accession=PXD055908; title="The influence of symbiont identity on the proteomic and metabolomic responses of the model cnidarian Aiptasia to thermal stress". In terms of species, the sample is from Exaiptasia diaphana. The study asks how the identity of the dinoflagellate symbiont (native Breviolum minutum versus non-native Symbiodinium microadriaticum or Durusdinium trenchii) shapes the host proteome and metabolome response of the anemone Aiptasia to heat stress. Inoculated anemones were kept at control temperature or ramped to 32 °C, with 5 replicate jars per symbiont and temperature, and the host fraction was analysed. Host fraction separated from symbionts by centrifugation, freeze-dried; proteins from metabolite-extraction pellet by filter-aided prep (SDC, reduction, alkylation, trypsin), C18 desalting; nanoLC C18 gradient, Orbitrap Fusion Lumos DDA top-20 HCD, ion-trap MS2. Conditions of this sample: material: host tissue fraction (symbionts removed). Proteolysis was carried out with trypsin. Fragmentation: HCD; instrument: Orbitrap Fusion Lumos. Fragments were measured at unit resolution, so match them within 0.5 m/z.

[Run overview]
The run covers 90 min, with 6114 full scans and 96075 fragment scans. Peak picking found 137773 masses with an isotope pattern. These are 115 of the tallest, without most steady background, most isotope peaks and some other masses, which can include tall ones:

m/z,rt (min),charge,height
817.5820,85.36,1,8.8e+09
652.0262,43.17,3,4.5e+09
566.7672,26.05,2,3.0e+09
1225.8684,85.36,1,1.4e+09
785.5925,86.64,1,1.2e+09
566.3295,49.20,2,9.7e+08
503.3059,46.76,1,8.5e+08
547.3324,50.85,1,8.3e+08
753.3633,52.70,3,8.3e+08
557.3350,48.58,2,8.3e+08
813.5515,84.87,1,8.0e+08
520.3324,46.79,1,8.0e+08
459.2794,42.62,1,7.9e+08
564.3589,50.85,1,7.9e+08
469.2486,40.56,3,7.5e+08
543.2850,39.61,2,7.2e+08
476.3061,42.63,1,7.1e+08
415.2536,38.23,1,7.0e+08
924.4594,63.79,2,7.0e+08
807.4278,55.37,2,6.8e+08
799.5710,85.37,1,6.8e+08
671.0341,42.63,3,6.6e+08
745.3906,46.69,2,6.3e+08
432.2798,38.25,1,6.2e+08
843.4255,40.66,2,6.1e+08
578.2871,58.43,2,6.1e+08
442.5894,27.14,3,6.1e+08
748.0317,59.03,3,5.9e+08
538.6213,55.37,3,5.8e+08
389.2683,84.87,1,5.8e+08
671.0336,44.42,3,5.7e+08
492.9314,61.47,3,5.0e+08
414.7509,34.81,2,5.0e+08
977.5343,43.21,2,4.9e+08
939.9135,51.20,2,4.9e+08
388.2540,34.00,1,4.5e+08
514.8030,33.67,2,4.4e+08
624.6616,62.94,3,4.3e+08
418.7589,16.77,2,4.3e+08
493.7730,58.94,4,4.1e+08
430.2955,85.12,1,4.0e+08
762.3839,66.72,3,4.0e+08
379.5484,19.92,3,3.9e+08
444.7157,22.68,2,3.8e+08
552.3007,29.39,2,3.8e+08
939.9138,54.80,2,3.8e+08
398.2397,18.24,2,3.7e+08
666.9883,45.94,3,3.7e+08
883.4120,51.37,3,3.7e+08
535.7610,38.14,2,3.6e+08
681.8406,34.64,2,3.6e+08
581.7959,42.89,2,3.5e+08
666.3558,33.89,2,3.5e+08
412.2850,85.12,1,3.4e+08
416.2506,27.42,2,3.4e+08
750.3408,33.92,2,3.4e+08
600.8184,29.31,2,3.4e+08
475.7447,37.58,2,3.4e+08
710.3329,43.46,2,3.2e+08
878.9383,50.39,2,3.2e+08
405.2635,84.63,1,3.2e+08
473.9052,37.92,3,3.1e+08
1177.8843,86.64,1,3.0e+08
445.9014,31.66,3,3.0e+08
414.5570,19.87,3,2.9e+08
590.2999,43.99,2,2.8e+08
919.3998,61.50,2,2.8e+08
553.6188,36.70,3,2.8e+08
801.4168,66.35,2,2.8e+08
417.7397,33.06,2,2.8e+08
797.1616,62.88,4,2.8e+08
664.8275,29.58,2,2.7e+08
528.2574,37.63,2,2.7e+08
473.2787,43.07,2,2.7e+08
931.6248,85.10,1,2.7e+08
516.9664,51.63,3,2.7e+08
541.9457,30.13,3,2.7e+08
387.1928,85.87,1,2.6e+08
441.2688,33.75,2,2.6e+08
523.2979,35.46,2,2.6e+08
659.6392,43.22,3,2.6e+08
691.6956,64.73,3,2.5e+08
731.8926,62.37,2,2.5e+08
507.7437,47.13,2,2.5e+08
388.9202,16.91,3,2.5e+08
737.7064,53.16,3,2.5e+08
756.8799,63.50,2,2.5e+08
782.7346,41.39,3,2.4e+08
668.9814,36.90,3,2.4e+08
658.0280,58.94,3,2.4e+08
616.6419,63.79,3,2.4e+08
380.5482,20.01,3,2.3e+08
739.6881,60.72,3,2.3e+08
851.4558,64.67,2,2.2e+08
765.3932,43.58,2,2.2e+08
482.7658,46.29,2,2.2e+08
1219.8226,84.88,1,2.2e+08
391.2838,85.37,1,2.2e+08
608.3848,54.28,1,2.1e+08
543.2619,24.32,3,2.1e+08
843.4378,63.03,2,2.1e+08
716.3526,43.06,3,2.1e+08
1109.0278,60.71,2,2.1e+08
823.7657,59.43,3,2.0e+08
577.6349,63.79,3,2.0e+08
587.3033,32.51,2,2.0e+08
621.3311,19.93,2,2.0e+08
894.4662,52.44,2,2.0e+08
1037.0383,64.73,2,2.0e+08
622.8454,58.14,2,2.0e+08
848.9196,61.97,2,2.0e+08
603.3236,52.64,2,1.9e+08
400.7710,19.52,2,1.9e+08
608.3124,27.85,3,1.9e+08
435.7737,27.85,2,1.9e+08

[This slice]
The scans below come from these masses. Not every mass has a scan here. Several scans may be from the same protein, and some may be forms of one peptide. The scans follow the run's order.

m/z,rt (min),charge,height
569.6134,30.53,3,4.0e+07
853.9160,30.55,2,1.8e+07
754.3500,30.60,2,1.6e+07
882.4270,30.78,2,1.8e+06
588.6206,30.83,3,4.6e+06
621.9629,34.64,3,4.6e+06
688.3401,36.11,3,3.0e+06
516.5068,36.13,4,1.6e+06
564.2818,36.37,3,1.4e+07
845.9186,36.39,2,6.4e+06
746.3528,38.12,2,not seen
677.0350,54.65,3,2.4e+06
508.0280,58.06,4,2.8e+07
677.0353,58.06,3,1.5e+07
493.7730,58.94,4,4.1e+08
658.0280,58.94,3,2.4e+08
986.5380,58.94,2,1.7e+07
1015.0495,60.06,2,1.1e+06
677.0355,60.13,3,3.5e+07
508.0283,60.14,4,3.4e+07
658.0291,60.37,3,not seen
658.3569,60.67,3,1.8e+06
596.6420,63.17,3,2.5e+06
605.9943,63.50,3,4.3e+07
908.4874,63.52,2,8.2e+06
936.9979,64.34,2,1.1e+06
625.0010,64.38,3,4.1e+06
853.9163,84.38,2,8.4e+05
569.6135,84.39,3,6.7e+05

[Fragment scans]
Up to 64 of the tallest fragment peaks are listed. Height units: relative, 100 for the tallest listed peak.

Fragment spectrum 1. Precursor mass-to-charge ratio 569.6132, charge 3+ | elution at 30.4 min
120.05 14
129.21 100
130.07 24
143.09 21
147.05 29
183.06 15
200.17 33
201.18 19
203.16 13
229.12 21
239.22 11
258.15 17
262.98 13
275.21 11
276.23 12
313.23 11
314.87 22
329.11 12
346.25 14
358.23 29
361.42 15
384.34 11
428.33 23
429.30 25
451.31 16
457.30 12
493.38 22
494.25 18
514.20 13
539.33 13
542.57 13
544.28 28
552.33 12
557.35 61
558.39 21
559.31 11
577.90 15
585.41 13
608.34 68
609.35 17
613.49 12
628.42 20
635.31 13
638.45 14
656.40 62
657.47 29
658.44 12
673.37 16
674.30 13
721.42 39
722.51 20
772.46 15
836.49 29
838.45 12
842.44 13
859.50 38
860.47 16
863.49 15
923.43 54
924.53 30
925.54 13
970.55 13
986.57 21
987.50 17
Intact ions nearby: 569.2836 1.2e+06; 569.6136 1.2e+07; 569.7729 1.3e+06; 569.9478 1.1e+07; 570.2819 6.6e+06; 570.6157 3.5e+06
Peak labels: 147.05 y1 +K; 275.21 y2 +Q; 346.25 y3 +A; 493.38 y4 +M[Oxidation]; 608.34 y5 +D; 721.42 y6 +L; 361.42 y6++; 836.49 y7 +D; 923.43 y8 +S; 200.17 b2 +AK; 313.23 b3 +L; 428.33 b4 +D; 557.35 b5 +E; 656.40 b6 +V; 986.57 b9 +QSD; 129.21 y1-H2O; 539.33 b5-H2O; 638.45 b6-H2O; 628.42 a6; 558.39 b5 isotope; 609.35 y5 isotope; 657.47 b6 isotope; 722.51 y6 isotope; 924.53 y8 isotope
Proposed sequence: AKLDEVQSDLDM[Oxidation]AQK (99%)
From: Myosin heavy chain (A0A913XA98)

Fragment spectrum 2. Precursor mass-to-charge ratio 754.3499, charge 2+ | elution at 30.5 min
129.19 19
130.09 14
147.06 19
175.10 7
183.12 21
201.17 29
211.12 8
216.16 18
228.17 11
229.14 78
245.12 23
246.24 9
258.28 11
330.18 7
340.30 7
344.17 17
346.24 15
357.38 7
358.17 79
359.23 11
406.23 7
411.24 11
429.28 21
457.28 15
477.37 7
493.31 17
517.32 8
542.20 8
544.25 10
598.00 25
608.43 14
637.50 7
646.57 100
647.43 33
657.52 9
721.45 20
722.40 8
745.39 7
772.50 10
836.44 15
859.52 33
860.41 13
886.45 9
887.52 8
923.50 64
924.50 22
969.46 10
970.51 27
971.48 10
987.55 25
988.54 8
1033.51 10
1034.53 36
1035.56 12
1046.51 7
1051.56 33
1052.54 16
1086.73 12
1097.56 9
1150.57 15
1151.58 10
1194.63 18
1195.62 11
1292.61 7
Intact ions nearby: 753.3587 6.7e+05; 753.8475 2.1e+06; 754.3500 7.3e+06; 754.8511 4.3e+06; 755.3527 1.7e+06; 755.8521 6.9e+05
Compared with scan 1, the neutral mass is about 199.13 Da lighter. The peaks in common include scan 1's y1, y3, y4, y5, y6, y7 and y8. Moved by the same mass: scan 1's b4 to 229.14 (b2 here), b5 to 358.17 (b3 here), b6 to 457.28 (b4 here).
Peak labels: 147.06 y1 +K; 346.24 y3 +AQ; 493.31 y4 +M[Oxidation]; 608.43 y5 +D; 721.45 y6 +L; 836.44 y7 +D; 923.50 y8 +S; 1051.56 y9 +Q; 1150.57 y10 +V; 229.14 b2 +LD; 358.17 b3 +E; 457.28 b4 +V; 129.19 y1-H2O; 258.28 y2-NH3; 1033.51 y9-H2O; 1034.53 y9-NH3; 517.32 y9-H2O++; 211.12 b2-H2O; 340.30 b3-H2O; 201.17 a2; 330.18 a3; 429.28 a4; 987.55 a9; 745.39 precursor-H2O++; 359.23 b3 isotope; 722.40 y6 isotope; 924.50 y8 isotope; 1035.56 y9-NH3 isotope; 1052.54 y9 isotope; 1151.58 y10 isotope
Proposed sequence: LDEVQSDLDM[Oxidation]AQK (99%)
From: Myosin heavy chain (A0A913XA98)

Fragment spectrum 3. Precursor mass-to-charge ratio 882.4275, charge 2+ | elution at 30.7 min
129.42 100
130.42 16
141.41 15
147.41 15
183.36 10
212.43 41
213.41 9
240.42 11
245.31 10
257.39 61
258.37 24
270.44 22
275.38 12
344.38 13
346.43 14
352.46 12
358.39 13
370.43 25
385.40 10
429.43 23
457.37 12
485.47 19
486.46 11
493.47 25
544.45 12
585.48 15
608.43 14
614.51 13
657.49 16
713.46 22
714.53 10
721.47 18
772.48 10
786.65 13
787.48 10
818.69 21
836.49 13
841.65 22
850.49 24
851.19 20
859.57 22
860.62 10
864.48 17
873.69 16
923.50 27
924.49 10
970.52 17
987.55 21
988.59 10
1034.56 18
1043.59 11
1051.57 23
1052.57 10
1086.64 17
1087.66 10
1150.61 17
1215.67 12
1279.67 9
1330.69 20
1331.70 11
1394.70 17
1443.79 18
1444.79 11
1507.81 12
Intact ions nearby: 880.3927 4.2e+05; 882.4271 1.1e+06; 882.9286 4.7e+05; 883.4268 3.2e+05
Relative to scan 1, this peptide measures about 57.02 Da heavier. Recurring here: scan 1's y1, y2, y3, y4, y5, y6, y7 and y8. Shifted by that mass: scan 1's b2 to 257.39, b3 to 370.43, b4 to 485.47, b5 to 614.51, b6 to 713.46.
Peak labels: 147.41 y1 +K; 275.38 y2 +Q; 346.43 y3 +A; 493.47 y4 +M[Oxidation]; 608.43 y5 +D; 721.47 y6 +L; 836.49 y7 +D; 923.50 y8 +S; 1051.57 y9 +Q; 1150.61 y10 +V; 1279.67 y11 +E; 1394.70 y12 +D; 1507.81 y13 +L; 129.42 b1 +[Carbamidomethyl]-A; 257.39 b2 +K; 370.43 b3 +L; 485.47 b4 +D; 614.51 b5 +E; 713.46 b6 +V; 841.65 b7 +Q; 1043.59 b9 +SD; 1034.56 y9-NH3; 240.42 b2-NH3; 352.46 b3-H2O; 457.37 a4; 873.69 precursor-H2O++; 714.53 b6 isotope; 924.49 y8 isotope; 1052.57 y9 isotope
Proposed sequence: [Carbamidomethyl]-AKLDEVQSDLDM[Oxidation]AQK (85%)
From: Myosin heavy chain (A0A913XA98)

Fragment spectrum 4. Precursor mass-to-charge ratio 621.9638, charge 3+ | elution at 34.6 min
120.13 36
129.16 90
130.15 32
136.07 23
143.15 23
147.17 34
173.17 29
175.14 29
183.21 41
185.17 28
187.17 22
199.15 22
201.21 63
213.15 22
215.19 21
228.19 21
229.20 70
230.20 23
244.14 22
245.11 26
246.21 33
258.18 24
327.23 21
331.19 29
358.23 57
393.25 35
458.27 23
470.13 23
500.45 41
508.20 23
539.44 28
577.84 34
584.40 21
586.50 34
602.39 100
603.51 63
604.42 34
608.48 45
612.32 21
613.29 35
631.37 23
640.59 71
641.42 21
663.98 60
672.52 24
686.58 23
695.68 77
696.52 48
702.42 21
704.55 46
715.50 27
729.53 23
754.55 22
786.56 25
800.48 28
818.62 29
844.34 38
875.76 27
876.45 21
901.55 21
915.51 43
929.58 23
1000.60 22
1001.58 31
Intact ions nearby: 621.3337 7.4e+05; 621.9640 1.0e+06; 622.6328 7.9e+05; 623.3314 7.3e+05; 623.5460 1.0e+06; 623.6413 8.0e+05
Compared with scan 2, the neutral mass is about 356.18 Da heavier. The peaks in common include that scan's b2 and b3. Moved by the same mass: scan 2's y3 to 702.42 (y6 here).
Peak labels: 175.14 y1 +R; 246.21 y2 +A; 631.37 y5 +QKE; 702.42 y6 +A; 539.44 y9++ +LDM[Oxidation]; 640.59 y11++ +SD; 704.55 y12++ +Q; 470.13 y12+++; 818.62 y14++ +EV; 229.20 b2 +LD; 358.23 b3 +E; 508.20 b9++; 228.19 y2-H2O; 608.48 b11-H2O++; 201.21 a2; 672.52 b6 or b12-H2O++
Proposed sequence: LDEVQSDLDM[Oxidation]AQKEAR (99%)
From: Myosin heavy chain (A0A913XA98)

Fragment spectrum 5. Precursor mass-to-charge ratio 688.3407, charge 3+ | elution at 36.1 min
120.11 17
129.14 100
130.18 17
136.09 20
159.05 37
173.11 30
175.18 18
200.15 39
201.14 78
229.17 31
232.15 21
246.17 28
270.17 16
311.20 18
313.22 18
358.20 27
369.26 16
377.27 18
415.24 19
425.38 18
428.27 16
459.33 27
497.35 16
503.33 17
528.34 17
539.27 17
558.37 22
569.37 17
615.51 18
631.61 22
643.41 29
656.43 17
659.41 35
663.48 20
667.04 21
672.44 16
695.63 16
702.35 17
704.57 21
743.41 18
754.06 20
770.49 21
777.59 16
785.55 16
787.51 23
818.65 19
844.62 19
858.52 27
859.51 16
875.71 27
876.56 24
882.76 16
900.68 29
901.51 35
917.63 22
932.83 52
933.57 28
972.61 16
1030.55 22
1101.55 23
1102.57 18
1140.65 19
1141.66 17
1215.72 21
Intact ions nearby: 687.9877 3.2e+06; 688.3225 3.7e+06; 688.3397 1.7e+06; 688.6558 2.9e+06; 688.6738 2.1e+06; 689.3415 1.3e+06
Relative to scan 4, the neutral mass is about 199.13 Da heavier. Shared peaks include that scan's y1, y2, y6, y12++ and y14++. Shifted by that mass: that scan's b2 to 428.27 (b4 here).
Peak labels: 175.18 y1 +R; 246.17 y2 +A; 503.33 y4 +KE; 702.35 y6 +AQ; 425.38 y7++ +M[Oxidation]; 704.57 y12++; 754.06 y13++ +V; 818.65 y14++ +E; 932.83 y16++ +LD; 200.15 b2 +AK; 313.22 b3 +L; 428.27 b4 +D; 656.43 b6 +EV; 229.17 y2-NH3; 358.20 y3-NH3; 672.44 b12-H2O++; 900.68 b16-H2O++; 539.27 y9++ or b5-H2O
Proposed sequence: AKLDEVQSDLDM[Oxidation]AQKEAR (99%)
From: Myosin heavy chain (A0A913XA98)

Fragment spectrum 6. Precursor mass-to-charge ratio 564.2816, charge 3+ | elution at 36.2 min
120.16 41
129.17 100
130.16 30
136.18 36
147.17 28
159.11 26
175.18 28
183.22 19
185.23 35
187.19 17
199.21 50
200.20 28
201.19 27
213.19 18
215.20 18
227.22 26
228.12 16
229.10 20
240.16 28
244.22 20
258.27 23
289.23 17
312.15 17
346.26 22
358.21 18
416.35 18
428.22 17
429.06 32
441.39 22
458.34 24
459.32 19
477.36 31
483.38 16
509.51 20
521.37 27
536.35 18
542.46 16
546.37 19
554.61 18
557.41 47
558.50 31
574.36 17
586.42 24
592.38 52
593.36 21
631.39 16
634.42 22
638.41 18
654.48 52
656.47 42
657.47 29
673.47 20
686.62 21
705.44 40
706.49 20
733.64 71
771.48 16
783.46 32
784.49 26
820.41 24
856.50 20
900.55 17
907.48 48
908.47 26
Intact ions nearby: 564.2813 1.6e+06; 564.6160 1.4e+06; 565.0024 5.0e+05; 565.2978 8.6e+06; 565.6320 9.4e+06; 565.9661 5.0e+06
Relative to scan 1, the neutral mass is about 15.99 Da lighter. The peaks in common include that scan's b5, b6, y1 and y3. Shifted by that mass: that scan's y4 to 477.36, y5 to 592.38, y6 to 705.44, y7 to 820.41, y8 to 907.48.
Peak labels: 147.17 y1 +K; 346.26 y3 +AQ; 477.36 y4 +M; 592.38 y5 +D; 705.44 y6 +L; 820.41 y7 +D; 907.48 y8 +S; 557.41 b5; 656.47 b6 +V; 673.47 b12++; 129.17 y1-H2O; 258.27 y2-NH3; 574.36 y5-H2O; 183.22 b2-NH3; 638.41 b6-H2O; 593.36 y5 isotope; 706.49 y6 isotope; 908.47 y8 isotope
Proposed sequence: AKLDEVQSDLDMAQK (99%)
From: Myosin heavy chain (A0A913XA98)

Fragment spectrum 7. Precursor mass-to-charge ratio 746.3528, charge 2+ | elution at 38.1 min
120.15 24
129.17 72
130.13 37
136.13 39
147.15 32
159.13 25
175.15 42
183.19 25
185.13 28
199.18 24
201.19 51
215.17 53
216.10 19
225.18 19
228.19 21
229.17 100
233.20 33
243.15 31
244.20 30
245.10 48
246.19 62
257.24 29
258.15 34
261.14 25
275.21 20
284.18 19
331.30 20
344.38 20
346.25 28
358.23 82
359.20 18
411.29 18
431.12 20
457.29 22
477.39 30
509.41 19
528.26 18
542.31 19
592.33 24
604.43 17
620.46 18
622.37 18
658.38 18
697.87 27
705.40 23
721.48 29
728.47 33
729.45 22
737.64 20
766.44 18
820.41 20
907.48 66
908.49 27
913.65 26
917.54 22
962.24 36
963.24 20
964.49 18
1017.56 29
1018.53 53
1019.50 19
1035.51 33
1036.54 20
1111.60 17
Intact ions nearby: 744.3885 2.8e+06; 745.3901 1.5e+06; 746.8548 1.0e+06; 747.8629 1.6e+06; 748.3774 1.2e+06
Relative to scan 2, the neutral mass is about 15.99 Da lighter. Recurring here: scan 2's b2, b3, b4, y1 and y3. Moved by the same mass: that scan's y4 to 477.39, y5 to 592.33, y6 to 705.40, y7 to 820.41, y8 to 907.48.
Peak labels: 147.15 y1 +K; 275.21 y2 +Q; 346.25 y3 +A; 477.39 y4 +M; 592.33 y5 +D; 705.40 y6 +L; 820.41 y7 +D; 907.48 y8 +S; 1035.51 y9 +Q; 229.17 b2 +LD; 358.23 b3 +E; 457.29 b4 +V; 129.17 y1-H2O; 257.24 y2-H2O; 258.15 y2-NH3; 1017.56 y9-H2O; 201.19 a2; 737.64 precursor-H2O++; 359.20 b3 isotope; 908.49 y8 isotope; 1036.54 y9 isotope
Proposed sequence: LDEVQSDLDMAQK (99%)
From: Myosin heavy chain (A0A913XA98)

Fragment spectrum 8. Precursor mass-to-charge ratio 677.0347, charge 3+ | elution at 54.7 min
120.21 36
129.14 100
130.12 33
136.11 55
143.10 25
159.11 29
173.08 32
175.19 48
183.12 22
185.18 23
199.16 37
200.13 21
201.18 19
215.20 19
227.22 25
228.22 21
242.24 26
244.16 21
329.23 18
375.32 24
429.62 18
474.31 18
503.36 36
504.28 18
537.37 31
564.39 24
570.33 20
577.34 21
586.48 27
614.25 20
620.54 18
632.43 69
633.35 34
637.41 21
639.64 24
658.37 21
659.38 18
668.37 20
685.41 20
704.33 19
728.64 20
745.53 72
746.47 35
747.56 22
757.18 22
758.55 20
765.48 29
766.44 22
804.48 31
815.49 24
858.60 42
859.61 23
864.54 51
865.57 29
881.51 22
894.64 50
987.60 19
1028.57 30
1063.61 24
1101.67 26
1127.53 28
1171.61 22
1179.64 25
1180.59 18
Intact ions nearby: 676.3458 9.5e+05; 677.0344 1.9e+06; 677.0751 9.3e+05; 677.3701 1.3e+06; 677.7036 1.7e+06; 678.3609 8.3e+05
Peak labels: 175.19 y1 +R; 503.36 y4 +SLK; 632.43 y5 +E; 745.53 y6 +L; 858.60 y7 +L; 987.60 y8 +E; 1101.67 y9 +N; 758.55 y12++ +DE[Carbamidomethyl]L; 894.64 y15++ +GTN; 639.64 y16+++ +K; 242.24 b2 +LK; 1171.61 b10; 586.48 b10++; 577.34 b10-H2O++; 815.49 b7 or y13++; 633.35 y5 isotope; 746.47 y6 isotope; 859.61 y7 isotope
Proposed sequence: LKGTNDE[Carbamidomethyl]LNELLESLKR (35%) / LKGTND[Carbamidomethyl]ELNELLESLKR (35%)
Too few site-determining ions to place the modification firmly.
From: Myosin heavy chain (A0A913XA98), if the peptide is right

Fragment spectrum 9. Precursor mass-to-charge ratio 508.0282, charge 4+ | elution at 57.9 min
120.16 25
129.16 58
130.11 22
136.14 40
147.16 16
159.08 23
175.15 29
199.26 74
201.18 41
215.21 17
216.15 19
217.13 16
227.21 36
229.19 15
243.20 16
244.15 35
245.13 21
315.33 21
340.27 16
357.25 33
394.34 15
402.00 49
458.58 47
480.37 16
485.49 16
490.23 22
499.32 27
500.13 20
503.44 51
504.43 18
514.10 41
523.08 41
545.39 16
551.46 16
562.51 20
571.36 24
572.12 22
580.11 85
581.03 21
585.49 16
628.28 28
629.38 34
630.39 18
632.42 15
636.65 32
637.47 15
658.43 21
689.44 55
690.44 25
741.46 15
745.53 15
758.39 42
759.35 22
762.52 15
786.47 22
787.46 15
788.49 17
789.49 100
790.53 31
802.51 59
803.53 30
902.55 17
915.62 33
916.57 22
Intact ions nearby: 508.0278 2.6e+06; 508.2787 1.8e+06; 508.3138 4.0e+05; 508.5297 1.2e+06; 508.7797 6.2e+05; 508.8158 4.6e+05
Peak labels: 175.15 y1 +R; 503.44 y4 +SLK; 689.44 y5 +E[Carbamidomethyl]; 802.51 y6 +L; 402.00 y6++; 915.62 y7 +L; 523.08 y8++ +E; 580.11 y9++ +N; 636.65 y10++ +L; 629.38 b6; 315.33 b6++; 758.39 b7 or y12++; 504.43 y4 isotope; 630.39 b6 isotope; 690.44 y5 isotope; 803.53 y6 isotope; 916.57 y7 isotope
Proposed sequence: LKGTNDELNELLE[Carbamidomethyl]SLKR (75%)
From: Myosin heavy chain (A0A913XA98), if the peptide is right

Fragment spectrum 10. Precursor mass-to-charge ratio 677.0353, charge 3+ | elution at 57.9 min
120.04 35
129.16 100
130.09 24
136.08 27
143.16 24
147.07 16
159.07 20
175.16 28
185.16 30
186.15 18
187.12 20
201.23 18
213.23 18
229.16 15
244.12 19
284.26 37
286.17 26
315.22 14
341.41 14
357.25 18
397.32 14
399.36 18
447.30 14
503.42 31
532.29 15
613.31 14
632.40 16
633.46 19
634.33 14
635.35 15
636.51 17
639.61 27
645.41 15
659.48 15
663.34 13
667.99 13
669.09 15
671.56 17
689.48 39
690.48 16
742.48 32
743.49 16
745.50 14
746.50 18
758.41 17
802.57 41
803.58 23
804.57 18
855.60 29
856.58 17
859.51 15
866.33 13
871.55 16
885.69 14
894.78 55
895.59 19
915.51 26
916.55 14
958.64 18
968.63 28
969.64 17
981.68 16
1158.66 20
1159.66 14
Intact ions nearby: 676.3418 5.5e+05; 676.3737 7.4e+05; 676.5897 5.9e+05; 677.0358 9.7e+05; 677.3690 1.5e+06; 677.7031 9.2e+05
Peak labels: 175.16 y1 +R; 503.42 y4 +SLK; 689.48 y5 +E[Carbamidomethyl]; 802.57 y6 +L; 915.51 y7 +L; 1158.66 y9 +NE; 636.51 y10++ +L; 866.33 y14++; 894.78 y15++ +G; 958.64 y16++ +K; 315.22 b6++; 758.41 b7 +E; 871.55 b8 +L; 399.36 y3-NH3; 885.69 y15-H2O++; 690.48 y5 isotope; 803.58 y6 isotope; 916.55 y7 isotope; 1159.66 y9 isotope
Proposed sequence: LKGTNDELNELLE[Carbamidomethyl]SLKR (70%)
From: Myosin heavy chain (A0A913XA98), if the peptide is right

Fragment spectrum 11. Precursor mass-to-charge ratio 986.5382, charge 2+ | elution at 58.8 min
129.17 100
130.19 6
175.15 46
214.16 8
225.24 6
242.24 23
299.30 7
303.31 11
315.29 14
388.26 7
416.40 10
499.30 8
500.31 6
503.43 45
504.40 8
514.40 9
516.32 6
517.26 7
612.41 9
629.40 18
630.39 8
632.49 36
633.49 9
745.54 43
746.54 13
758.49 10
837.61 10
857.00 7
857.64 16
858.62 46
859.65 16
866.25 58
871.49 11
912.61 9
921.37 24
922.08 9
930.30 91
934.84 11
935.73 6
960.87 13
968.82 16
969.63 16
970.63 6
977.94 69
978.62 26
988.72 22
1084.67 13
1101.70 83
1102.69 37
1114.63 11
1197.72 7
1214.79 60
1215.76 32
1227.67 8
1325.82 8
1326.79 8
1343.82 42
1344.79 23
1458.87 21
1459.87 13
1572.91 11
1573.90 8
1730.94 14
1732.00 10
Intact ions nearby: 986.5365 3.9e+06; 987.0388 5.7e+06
Peak labels: 175.15 y1 +R; 303.31 y2 +K; 416.40 y3 +L; 503.43 y4 +S; 632.49 y5 +E; 745.54 y6 +L; 858.62 y7 +L; 1101.70 y9 +NE; 1214.79 y10 +L; 1343.82 y11 +E; 1458.87 y12 +D; 1572.91 y13 +N; 837.61 y14++ +T; 1730.94 y15 +G; 866.25 y15++; 930.30 y16++ +K; 242.24 b2 +LK; 299.30 b3 +G; 514.40 b5 +TN; 629.40 b6 +D; 758.49 b7 +E; 871.49 b8 +L; 1114.63 b10 +NE; 1227.67 b11 +L; 969.63 y8-H2O; 1084.67 y9-NH3; 1197.72 y10-NH3; 1325.82 y11-H2O; 1326.79 y11-NH3; 857.00 y15-H2O++; 225.24 b2-NH3; 612.41 b6-NH3; 214.16 a2; 977.94 precursor-H2O++; 504.40 y4 isotope; 630.39 b6 isotope; 633.49 y5 isotope; 746.54 y6 isotope; 859.65 y7 isotope; 1102.69 y9 isotope; 1215.76 y10 isotope; 1344.79 y11 isotope; 1459.87 y12 isotope; 1573.90 y13 isotope; 1732.00 y15 isotope
Proposed sequence: LKGTNDELNELLESLKR (99%)
From: Myosin heavy chain (A0A913XA98)

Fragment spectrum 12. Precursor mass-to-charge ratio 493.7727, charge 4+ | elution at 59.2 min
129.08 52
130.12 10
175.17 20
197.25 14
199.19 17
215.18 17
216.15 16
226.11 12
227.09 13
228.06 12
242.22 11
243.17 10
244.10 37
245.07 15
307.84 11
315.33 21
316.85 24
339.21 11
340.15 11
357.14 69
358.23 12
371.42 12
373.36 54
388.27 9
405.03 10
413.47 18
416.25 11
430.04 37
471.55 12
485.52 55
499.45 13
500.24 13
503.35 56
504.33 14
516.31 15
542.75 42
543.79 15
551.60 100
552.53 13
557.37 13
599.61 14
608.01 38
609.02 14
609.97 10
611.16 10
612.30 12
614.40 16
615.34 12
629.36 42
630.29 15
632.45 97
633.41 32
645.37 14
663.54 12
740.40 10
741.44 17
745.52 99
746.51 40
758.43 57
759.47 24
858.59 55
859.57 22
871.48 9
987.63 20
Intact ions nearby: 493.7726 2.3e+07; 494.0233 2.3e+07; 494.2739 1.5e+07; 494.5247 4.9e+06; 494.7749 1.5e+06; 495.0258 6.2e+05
The same neutral mass as scan 11, in a different charge state and at about the same time. The peaks in common include that scan's b7, b8, y1, y3, y4, y5, y6 and y7.
Peak labels: 175.17 y1 +R; 416.25 y3 +LK; 503.35 y4 +S; 632.45 y5 +E; 316.85 y5++; 745.52 y6 +L; 373.36 y6++; 858.59 y7 +L; 430.04 y7++; 987.63 y8 +E; 551.60 y9++ +N; 608.01 y10++ +L; 242.22 b2 +LK; 629.36 b6; 315.33 b6++; 758.43 b7 +E; 871.48 b8 +L; 612.30 b6-NH3; 740.40 b7-H2O; 614.40 b11++ or y5-H2O; 504.33 y4 isotope; 630.29 b6 isotope; 633.41 y5 isotope; 746.51 y6 isotope; 759.47 b7 isotope; 859.57 y7 isotope
Proposed sequence: LKGTNDELNELLESLKR (99%)
From: Myosin heavy chain (A0A913XA98)

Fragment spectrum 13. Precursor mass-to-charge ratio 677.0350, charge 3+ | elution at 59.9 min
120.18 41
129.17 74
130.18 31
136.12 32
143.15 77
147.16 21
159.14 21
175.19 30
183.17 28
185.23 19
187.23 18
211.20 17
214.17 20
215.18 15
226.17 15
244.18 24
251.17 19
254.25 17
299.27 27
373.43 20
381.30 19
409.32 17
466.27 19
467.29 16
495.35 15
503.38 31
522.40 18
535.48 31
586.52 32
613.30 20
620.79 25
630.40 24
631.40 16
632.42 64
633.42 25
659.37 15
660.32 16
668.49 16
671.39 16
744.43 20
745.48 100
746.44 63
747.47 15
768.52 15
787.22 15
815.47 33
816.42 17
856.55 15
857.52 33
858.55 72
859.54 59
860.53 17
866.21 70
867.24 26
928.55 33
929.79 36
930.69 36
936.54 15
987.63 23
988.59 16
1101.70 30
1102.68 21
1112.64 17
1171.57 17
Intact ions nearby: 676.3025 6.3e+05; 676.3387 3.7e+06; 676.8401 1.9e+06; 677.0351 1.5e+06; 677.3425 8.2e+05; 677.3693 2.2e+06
Compared with scan 11, the neutral mass is about 57.02 Da heavier. Shared peaks include that scan's y1, y4, y5, y6, y7, y9 and y15++. Shifted by that mass: that scan's b2 to 299.27, b7 to 815.47, b8 to 928.55, b10 to 1171.57.
Peak labels: 175.19 y1 +R; 503.38 y4 +SLK; 632.42 y5 +E; 745.48 y6 +L; 373.43 y6++; 858.55 y7 +L; 987.63 y8 +E; 1101.70 y9 +N; 787.22 y13++; 866.21 y15++ +GT; 299.27 b2 +[Carbamidomethyl]-LK; 815.47 b7; 928.55 b8 +L; 1171.57 b10 +NE; 586.52 b10++; 668.49 b6-H2O; 143.15 a1; 671.39 precursor-H2O+++; 633.42 y5 isotope; 746.44 y6 isotope; 816.42 b7 isotope; 988.59 y8 isotope; 1102.68 y9 isotope
Proposed sequence: [Carbamidomethyl]-LKGTNDELNELLESLKR (75%)
From: Myosin heavy chain (A0A913XA98), if the peptide is right

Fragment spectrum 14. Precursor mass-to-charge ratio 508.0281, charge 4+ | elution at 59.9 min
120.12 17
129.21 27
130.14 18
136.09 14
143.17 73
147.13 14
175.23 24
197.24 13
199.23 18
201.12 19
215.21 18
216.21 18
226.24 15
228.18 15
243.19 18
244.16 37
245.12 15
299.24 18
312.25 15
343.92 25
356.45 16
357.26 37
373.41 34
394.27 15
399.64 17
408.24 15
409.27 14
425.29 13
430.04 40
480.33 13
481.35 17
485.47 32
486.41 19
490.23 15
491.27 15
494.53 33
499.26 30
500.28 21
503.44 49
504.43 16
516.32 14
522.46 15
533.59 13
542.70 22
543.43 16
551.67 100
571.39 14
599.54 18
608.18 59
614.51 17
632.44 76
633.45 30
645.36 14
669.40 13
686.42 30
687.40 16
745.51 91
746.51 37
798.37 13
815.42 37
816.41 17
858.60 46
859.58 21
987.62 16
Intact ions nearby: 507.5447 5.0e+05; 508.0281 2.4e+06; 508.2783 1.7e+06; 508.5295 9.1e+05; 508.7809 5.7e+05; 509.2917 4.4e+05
Peak labels: 175.23 y1 +R; 503.44 y4 +SLK; 632.44 y5 +E; 745.51 y6 +L; 373.41 y6++; 858.60 y7 +L; 430.04 y7++; 987.62 y8 +E; 494.53 y8++; 551.67 y9++ +N; 608.18 y10++ +L; 299.24 b2 +[Carbamidomethyl]-LK; 571.39 b5 +GTN; 686.42 b6 +D; 343.92 b6++; 815.42 b7 +E; 408.24 b7++; 669.40 b6-NH3; 143.17 a1; 798.37 b7-NH3 or b14-H2O++; 504.43 y4 isotope; 633.45 y5 isotope; 687.40 b6 isotope; 746.51 y6 isotope; 816.41 b7 isotope; 859.58 y7 isotope
Proposed sequence: [Carbamidomethyl]-LKGTNDELNELLESLKR (35%) / LK[Carbamidomethyl]GTNDELNELLESLKR (10%) / LKGTND[Carbamidomethyl]ELNELLESLKR (5%)
Too few site-determining ions to place the modification firmly.
From: Myosin heavy chain (A0A913XA98), if the peptide is right

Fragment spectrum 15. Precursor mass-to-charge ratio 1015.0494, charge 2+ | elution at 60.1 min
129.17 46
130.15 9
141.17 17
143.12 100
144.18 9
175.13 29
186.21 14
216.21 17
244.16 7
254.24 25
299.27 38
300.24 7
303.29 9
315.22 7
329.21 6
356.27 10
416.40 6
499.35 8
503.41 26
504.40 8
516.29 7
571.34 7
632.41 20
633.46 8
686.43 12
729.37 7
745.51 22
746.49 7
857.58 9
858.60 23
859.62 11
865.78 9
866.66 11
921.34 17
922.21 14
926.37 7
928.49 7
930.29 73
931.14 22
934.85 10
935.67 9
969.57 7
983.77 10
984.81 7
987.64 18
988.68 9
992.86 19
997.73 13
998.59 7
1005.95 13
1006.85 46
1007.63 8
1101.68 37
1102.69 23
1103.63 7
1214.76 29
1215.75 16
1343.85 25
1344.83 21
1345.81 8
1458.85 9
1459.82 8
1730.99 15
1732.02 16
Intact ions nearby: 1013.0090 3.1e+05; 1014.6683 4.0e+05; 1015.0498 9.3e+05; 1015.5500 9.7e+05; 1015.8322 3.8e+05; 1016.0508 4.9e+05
Relative to scan 11, this peptide measures about 57.02 Da heavier. Shared peaks include scan 11's y6, y7, y9, y10, y11, y12, y15 and y16++. Shifted by that mass: that scan's b2 to 299.27, b3 to 356.27, b5 to 571.34, b6 to 686.43, b8 to 928.49.
Peak labels: 175.13 y1 +R; 303.29 y2 +K; 416.40 y3 +L; 503.41 y4 +S; 632.41 y5 +E; 745.51 y6 +L; 858.60 y7 +L; 987.64 y8 +E; 1101.68 y9 +N; 1214.76 y10 +L; 1343.85 y11 +E; 1458.85 y12 +D; 1730.99 y15 +GTN; 930.29 y16++ +K; 299.27 b2 +[Carbamidomethyl]-LK; 356.27 b3 +G; 571.34 b5 +TN; 686.43 b6 +D; 928.49 b8 +EL; 969.57 y8-H2O; 143.12 a1; 1005.95 precursor-H2O++; 504.40 y4 isotope; 633.46 y5 isotope; 746.49 y6 isotope; 859.62 y7 isotope; 988.68 y8 isotope; 1102.69 y9 isotope; 1215.75 y10 isotope; 1344.83 y11 isotope; 1459.82 y12 isotope; 1732.02 y15 isotope
Proposed sequence: [Carbamidomethyl]-LKGTNDELNELLESLKR (85%)
From: Myosin heavy chain (A0A913XA98)

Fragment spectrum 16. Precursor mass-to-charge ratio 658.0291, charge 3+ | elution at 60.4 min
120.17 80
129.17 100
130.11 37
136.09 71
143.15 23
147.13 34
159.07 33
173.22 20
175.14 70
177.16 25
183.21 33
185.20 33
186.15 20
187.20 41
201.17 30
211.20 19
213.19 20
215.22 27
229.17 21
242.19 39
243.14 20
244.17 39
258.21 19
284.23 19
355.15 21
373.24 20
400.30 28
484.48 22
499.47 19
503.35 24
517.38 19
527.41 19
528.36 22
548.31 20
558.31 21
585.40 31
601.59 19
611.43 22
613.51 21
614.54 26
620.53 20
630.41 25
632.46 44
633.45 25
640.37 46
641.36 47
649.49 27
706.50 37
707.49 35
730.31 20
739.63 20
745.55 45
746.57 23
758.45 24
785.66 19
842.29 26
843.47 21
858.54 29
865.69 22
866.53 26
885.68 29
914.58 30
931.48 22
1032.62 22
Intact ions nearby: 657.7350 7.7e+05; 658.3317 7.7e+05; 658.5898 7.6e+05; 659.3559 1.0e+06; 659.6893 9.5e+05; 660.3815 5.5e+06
Same neutral mass as scan 11, at another charge, but 2 min later. Shared peaks include that scan's b2, b7, y1, y4, y5, y6 and y7.
Peak labels: 175.14 y1 +R; 503.35 y4 +SLK; 632.46 y5 +E; 745.55 y6 +L; 373.24 y6++; 858.54 y7 +L; 620.53 y16+++; 242.19 b2 +LK; 400.30 b4 +GT; 758.45 b7 +NDE; 614.54 b11++; 611.43 b6-H2O; 484.48 b9-H2O++; 730.31 y12++ or a7; 746.57 y6 isotope
Proposed sequence: LKGTNDELNELLESLKR (99%)
From: Myosin heavy chain (A0A913XA98)

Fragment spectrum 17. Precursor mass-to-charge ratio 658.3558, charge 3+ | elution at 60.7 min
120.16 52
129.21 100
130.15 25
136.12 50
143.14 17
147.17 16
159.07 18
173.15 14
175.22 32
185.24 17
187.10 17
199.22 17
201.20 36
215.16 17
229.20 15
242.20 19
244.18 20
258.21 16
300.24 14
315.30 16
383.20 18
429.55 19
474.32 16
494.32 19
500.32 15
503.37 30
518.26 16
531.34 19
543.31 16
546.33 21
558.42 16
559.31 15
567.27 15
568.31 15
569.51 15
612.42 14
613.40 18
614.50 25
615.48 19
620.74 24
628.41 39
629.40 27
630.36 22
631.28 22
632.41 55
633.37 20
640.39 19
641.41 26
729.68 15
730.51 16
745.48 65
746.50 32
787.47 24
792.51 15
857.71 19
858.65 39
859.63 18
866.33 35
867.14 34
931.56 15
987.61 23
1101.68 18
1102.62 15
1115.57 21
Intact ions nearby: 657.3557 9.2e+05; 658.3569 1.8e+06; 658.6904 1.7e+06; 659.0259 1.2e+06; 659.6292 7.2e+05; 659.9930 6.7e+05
Compared with scan 16, this peptide measures about 0.98 Da heavier. Recurring here: scan 16's b2, y1, y4, y5, y6 and y7.
Peak labels: 175.22 y1 +R; 503.37 y4 +SLK; 632.41 y5 +E; 745.48 y6 +L; 858.65 y7 +L; 987.61 y8 +E; 730.51 y12++; 787.47 y13++ +N; 866.33 y15++ +GT; 242.20 b2 +LK; 315.30 b6++; 1115.57 b10; 558.42 b10++; 633.37 y5 isotope; 746.50 y6 isotope; 859.63 y7 isotope
Proposed sequence: LKGTNDELN[Deamidated]ELLESLKR (65%) / LKGTN[Deamidated]DELNELLESLKR (30%)
Too few site-determining ions to place the modification firmly.
From: Myosin heavy chain (A0A913XA98)

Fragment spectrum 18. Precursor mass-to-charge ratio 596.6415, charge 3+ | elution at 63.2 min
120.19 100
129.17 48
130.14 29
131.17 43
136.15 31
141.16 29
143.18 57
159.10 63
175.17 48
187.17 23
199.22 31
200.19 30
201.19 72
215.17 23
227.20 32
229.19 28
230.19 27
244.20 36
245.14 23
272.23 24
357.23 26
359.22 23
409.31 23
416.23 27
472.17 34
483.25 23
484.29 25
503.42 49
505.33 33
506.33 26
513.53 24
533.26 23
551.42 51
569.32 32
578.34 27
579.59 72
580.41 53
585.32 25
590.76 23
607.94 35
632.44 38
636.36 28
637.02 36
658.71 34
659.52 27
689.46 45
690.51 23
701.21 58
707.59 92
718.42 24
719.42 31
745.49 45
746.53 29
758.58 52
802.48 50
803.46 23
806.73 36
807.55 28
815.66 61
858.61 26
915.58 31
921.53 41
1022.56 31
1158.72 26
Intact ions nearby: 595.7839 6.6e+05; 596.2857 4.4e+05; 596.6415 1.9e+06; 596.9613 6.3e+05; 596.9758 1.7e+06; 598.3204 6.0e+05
Peak labels: 175.17 y1 +R; 416.23 y3 +LK; 503.42 y4 +S; 689.46 y5 +E[Carbamidomethyl]; 802.48 y6 +L; 915.58 y7 +L; 1158.72 y9 +NE; 636.36 y10++ +L; 701.21 y11++ +E; 758.58 y12++ +D; 815.66 y13++ +N; 159.10 b2 +GT; 141.16 b2-H2O; 131.17 a2; 590.76 precursor-H2O+++; 690.51 y5 isotope; 803.46 y6 isotope
Proposed sequence: GTNDELNELLE[Carbamidomethyl]SLKR (30%) / GTNDELNE[Carbamidomethyl]LLESLKR (30%) / GTNDE[Carbamidomethyl]LNELLESLKR (10%)
Too few site-determining ions to place the modification firmly.
From: Myosin heavy chain (A0A913XA98), if the peptide is right

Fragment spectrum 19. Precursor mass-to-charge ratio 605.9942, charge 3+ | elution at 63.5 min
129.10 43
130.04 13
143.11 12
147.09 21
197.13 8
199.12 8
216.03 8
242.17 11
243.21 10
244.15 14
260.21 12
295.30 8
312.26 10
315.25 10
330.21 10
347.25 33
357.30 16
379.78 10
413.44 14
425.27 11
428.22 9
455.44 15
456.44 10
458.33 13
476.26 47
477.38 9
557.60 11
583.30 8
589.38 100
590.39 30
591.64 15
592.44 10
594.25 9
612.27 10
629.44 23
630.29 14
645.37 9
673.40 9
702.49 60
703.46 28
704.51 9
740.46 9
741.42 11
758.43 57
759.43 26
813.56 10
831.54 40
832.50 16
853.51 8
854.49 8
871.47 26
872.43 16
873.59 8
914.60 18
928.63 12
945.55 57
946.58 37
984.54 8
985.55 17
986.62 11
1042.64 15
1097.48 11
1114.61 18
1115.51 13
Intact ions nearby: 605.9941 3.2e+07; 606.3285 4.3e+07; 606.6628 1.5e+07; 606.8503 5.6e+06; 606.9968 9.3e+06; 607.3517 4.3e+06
Compared with scan 12, this peptide measures about 156.10 Da lighter. Recurring here: scan 12's b6, b6++, b7 and b8. Moved by the same mass, divided by the ion's charge: scan 12's y3 to 260.21 (y2 here), y4 to 347.25 (y3 here), y5 to 476.26 (y4 here), y6 to 589.38 (y5 here), y6++ to 295.30 (y5++ here).
Peak labels: 147.09 y1 +K; 260.21 y2 +L; 347.25 y3 +S; 476.26 y4 +E; 589.38 y5 +L; 295.30 y5++; 702.49 y6 +L; 831.54 y7 +E; 945.55 y8 +N; 594.25 y10++ +EL; 629.44 b6; 315.25 b6++; 758.43 b7 +E; 379.78 b7++; 871.47 b8 +L; 985.55 b9 +N; 1114.61 b10 +E; 129.10 y1-H2O; 330.21 y3-NH3; 458.33 y4-H2O; 740.46 b7-H2O; 741.42 b7-NH3; 853.51 b8-H2O; 854.49 b8-NH3; 242.17 b2 or y2-H2O; 477.38 y4 isotope; 590.39 y5 isotope; 703.46 y6 isotope; 832.50 y7 isotope; 872.43 b8 isotope; 946.58 y8 isotope; 986.62 b9 isotope; 1115.51 b10 isotope
Proposed sequence: LKGTNDELNELLESLK (99%)
From: Myosin heavy chain (A0A913XA98)

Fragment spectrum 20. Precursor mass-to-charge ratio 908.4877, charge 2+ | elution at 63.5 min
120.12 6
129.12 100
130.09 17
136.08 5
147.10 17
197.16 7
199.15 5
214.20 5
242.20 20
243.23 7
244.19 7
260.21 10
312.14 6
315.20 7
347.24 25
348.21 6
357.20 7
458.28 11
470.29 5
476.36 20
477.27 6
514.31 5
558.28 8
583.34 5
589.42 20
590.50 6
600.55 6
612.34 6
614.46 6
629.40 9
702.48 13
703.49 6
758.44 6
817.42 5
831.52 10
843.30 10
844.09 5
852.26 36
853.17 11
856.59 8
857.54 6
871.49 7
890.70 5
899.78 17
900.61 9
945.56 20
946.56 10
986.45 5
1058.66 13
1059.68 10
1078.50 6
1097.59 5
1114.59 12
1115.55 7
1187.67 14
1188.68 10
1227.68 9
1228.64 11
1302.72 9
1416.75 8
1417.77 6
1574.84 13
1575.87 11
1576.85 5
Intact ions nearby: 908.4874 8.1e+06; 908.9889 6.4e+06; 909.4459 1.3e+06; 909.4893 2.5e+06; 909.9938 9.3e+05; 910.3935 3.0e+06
The same neutral mass as scan 19, in a different charge state and at about the same time. The peaks in common include scan 19's y1, y2, y3, y4, y5, y6, y7 and y8.
Peak labels: 147.10 y1 +K; 260.21 y2 +L; 347.24 y3 +S; 476.36 y4 +E; 589.42 y5 +L; 702.48 y6 +L; 831.52 y7 +E; 945.56 y8 +N; 1058.66 y9 +L; 1187.67 y10 +E; 1302.72 y11 +D; 1416.75 y12 +N; 1574.84 y14 +GT; 852.26 y15++ +K; 242.20 b2 +LK; 514.31 b5 +GTN; 629.40 b6 +D; 758.44 b7 +E; 871.49 b8 +L; 1114.59 b10 +NE; 1227.68 b11 +L; 614.46 b11++; 129.12 y1-H2O; 458.28 y4-H2O; 612.34 b6-NH3; 1097.59 b10-NH3; 214.20 a2; 899.78 precursor-H2O++; 477.27 y4 isotope; 590.50 y5 isotope; 703.49 y6 isotope; 946.56 y8 isotope; 1059.68 y9 isotope; 1115.55 b10 isotope; 1188.68 y10 isotope; 1417.77 y12 isotope; 1575.87 y14 isotope
Proposed sequence: LKGTNDELNELLESLK (99%)
From: Myosin heavy chain (A0A913XA98)

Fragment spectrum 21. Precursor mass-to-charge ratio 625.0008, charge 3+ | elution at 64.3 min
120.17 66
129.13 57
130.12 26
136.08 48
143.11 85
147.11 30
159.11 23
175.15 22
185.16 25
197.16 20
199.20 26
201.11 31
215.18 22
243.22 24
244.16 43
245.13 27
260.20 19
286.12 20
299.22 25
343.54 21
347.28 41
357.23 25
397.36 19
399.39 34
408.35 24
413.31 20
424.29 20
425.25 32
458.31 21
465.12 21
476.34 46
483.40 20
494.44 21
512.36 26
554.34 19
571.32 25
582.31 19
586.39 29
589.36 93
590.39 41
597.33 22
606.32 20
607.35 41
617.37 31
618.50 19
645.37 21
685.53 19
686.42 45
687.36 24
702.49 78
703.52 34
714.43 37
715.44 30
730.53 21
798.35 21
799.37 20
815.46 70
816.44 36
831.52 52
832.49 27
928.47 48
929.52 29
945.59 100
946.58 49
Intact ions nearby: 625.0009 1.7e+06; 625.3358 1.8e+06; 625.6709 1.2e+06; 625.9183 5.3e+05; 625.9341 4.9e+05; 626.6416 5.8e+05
Peak labels: no assignments
Proposed sequence: unknown

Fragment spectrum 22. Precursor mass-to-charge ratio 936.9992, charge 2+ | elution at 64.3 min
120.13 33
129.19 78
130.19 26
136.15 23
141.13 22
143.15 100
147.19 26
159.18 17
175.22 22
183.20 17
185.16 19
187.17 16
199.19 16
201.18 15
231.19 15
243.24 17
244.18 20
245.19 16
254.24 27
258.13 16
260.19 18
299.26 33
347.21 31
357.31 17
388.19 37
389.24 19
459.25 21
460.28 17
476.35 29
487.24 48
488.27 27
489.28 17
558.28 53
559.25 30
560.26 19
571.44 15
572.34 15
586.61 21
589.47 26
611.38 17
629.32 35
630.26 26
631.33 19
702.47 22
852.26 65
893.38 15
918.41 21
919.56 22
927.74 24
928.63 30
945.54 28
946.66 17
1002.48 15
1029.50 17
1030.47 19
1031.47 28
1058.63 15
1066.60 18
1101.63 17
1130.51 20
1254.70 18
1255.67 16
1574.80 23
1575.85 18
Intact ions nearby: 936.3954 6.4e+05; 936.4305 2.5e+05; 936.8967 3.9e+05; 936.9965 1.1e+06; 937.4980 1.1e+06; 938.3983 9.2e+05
Compared with scan 20, this peptide measures about 57.02 Da heavier. Recurring here: scan 20's y3, y4, y5, y6, y8, y9, y14 and y15++. Moved by the same mass: scan 20's b2 to 299.26.
Peak labels: 147.19 y1 +K; 260.19 y2 +L; 347.21 y3 +S; 476.35 y4 +E; 589.47 y5 +L; 702.47 y6 +L; 945.54 y8 +NE; 1058.63 y9 +L; 1574.80 y14; 852.26 y15++ +K; 299.26 b2 +[Carbamidomethyl]-LK; 129.19 y1-H2O; 243.24 y2-NH3; 459.25 y4-NH3; 572.34 y5-NH3; 143.15 a1; 571.44 b5 or y5-H2O; 946.66 y8 isotope; 1575.85 y14 isotope
Proposed sequence: [Carbamidomethyl]-LKGTNDELNELLESLK (70%)
From: Myosin heavy chain (A0A913XA98), if the peptide is right

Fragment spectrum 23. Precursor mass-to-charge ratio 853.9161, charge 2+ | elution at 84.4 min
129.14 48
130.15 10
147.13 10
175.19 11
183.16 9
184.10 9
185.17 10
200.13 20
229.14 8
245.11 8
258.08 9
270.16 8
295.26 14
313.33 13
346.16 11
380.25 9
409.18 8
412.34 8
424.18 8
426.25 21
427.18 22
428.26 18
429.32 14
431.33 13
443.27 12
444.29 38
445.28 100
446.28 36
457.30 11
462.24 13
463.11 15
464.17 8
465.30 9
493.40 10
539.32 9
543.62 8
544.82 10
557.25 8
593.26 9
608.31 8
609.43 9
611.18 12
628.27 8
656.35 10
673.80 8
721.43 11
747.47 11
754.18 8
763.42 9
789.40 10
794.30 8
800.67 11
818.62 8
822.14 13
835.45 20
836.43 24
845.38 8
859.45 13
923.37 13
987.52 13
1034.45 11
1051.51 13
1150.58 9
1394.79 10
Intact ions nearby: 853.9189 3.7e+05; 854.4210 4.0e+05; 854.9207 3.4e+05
The same neutral mass as scan 1, in a different charge state, but 54 min later. Shared peaks include scan 1's b6, y1, y3, y4, y5, y6, y7 and y8.
Peak labels: 147.13 y1 +K; 346.16 y3 +AQ; 493.40 y4 +M[Oxidation]; 608.31 y5 +D; 721.43 y6 +L; 836.43 y7 +D; 923.37 y8 +S; 462.24 y8++; 1051.51 y9 +Q; 1150.58 y10 +V; 1394.79 y12 +DE; 818.62 y14++ +KL; 200.13 b2 +AK; 313.33 b3 +L; 428.26 b4 +D; 557.25 b5 +E; 656.35 b6 +V; 129.14 y1-H2O; 1034.45 y9-NH3; 183.16 b2-NH3; 295.26 b3-H2O; 539.32 b5-H2O
Proposed sequence: AKLDEVQSDLDM[Oxidation]AQK (99%)
From: Myosin heavy chain (A0A913XA98)

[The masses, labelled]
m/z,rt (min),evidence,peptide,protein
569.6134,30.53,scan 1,AKLDEVQSDLDM[Oxidation]AQK,Myosin heavy chain (A0A913XA98)
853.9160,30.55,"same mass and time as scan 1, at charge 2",AKLDEVQSDLDM[Oxidation]AQK,Myosin heavy chain (A0A913XA98)
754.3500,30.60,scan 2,LDEVQSDLDM[Oxidation]AQK,Myosin heavy chain (A0A913XA98)
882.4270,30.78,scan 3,[Carbamidomethyl]-AKLDEVQSDLDM[Oxidation]AQK,Myosin heavy chain (A0A913XA98)
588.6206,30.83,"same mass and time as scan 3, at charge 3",[Carbamidomethyl]-AKLDEVQSDLDM[Oxidation]AQK,Myosin heavy chain (A0A913XA98)
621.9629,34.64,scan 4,LDEVQSDLDM[Oxidation]AQKEAR,Myosin heavy chain (A0A913XA98)
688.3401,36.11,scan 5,AKLDEVQSDLDM[Oxidation]AQKEAR,Myosin heavy chain (A0A913XA98)
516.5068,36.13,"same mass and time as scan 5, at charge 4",AKLDEVQSDLDM[Oxidation]AQKEAR,Myosin heavy chain (A0A913XA98)
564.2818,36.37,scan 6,AKLDEVQSDLDMAQK,Myosin heavy chain (A0A913XA98)
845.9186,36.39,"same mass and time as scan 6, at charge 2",AKLDEVQSDLDMAQK,Myosin heavy chain (A0A913XA98)
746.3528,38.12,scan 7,LDEVQSDLDMAQK,Myosin heavy chain (A0A913XA98)
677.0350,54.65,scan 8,LKGTNDE[Carbamidomethyl]LNELLESLKR (only a guess),"Myosin heavy chain (A0A913XA98), if the peptide is right"
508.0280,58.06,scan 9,LKGTNDELNELLE[Carbamidomethyl]SLKR (uncertain),"Myosin heavy chain (A0A913XA98), if the peptide is right"
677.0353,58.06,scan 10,LKGTNDELNELLE[Carbamidomethyl]SLKR (uncertain),"Myosin heavy chain (A0A913XA98), if the peptide is right"
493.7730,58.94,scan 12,LKGTNDELNELLESLKR,Myosin heavy chain (A0A913XA98)
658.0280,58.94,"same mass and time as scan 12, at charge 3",LKGTNDELNELLESLKR,Myosin heavy chain (A0A913XA98)
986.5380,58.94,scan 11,LKGTNDELNELLESLKR,Myosin heavy chain (A0A913XA98)
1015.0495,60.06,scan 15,[Carbamidomethyl]-LKGTNDELNELLESLKR,Myosin heavy chain (A0A913XA98)
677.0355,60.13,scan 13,[Carbamidomethyl]-LKGTNDELNELLESLKR (uncertain),"Myosin heavy chain (A0A913XA98), if the peptide is right"
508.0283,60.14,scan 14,[Carbamidomethyl]-LKGTNDELNELLESLKR (only a guess),"Myosin heavy chain (A0A913XA98), if the peptide is right"
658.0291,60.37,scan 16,LKGTNDELNELLESLKR,Myosin heavy chain (A0A913XA98)
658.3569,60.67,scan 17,LKGTNDELN[Deamidated]ELLESLKR (site uncertain),Myosin heavy chain (A0A913XA98)
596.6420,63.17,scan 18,GTNDELNELLE[Carbamidomethyl]SLKR (only a guess),"Myosin heavy chain (A0A913XA98), if the peptide is right"
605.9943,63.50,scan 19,LKGTNDELNELLESLK,Myosin heavy chain (A0A913XA98)
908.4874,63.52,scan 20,LKGTNDELNELLESLK,Myosin heavy chain (A0A913XA98)
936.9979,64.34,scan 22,[Carbamidomethyl]-LKGTNDELNELLESLK (uncertain),"Myosin heavy chain (A0A913XA98), if the peptide is right"
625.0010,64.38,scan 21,not assigned,-
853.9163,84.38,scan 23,AKLDEVQSDLDM[Oxidation]AQK,Myosin heavy chain (A0A913XA98)
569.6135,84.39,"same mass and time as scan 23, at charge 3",AKLDEVQSDLDM[Oxidation]AQK,Myosin heavy chain (A0A913XA98)

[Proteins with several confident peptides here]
- Scans 1, 2, 3, 4, 5, 6, 7, 11, 12, 15, 16, 17, 19, 20 and 23: 6 peptides of Myosin heavy chain (A0A913XA98). These scans cover residues 1444-1461 and 1470-1486 of its 1944 residues. Scans 8, 9, 10, 13, 14, 18 and 22 may belong here too.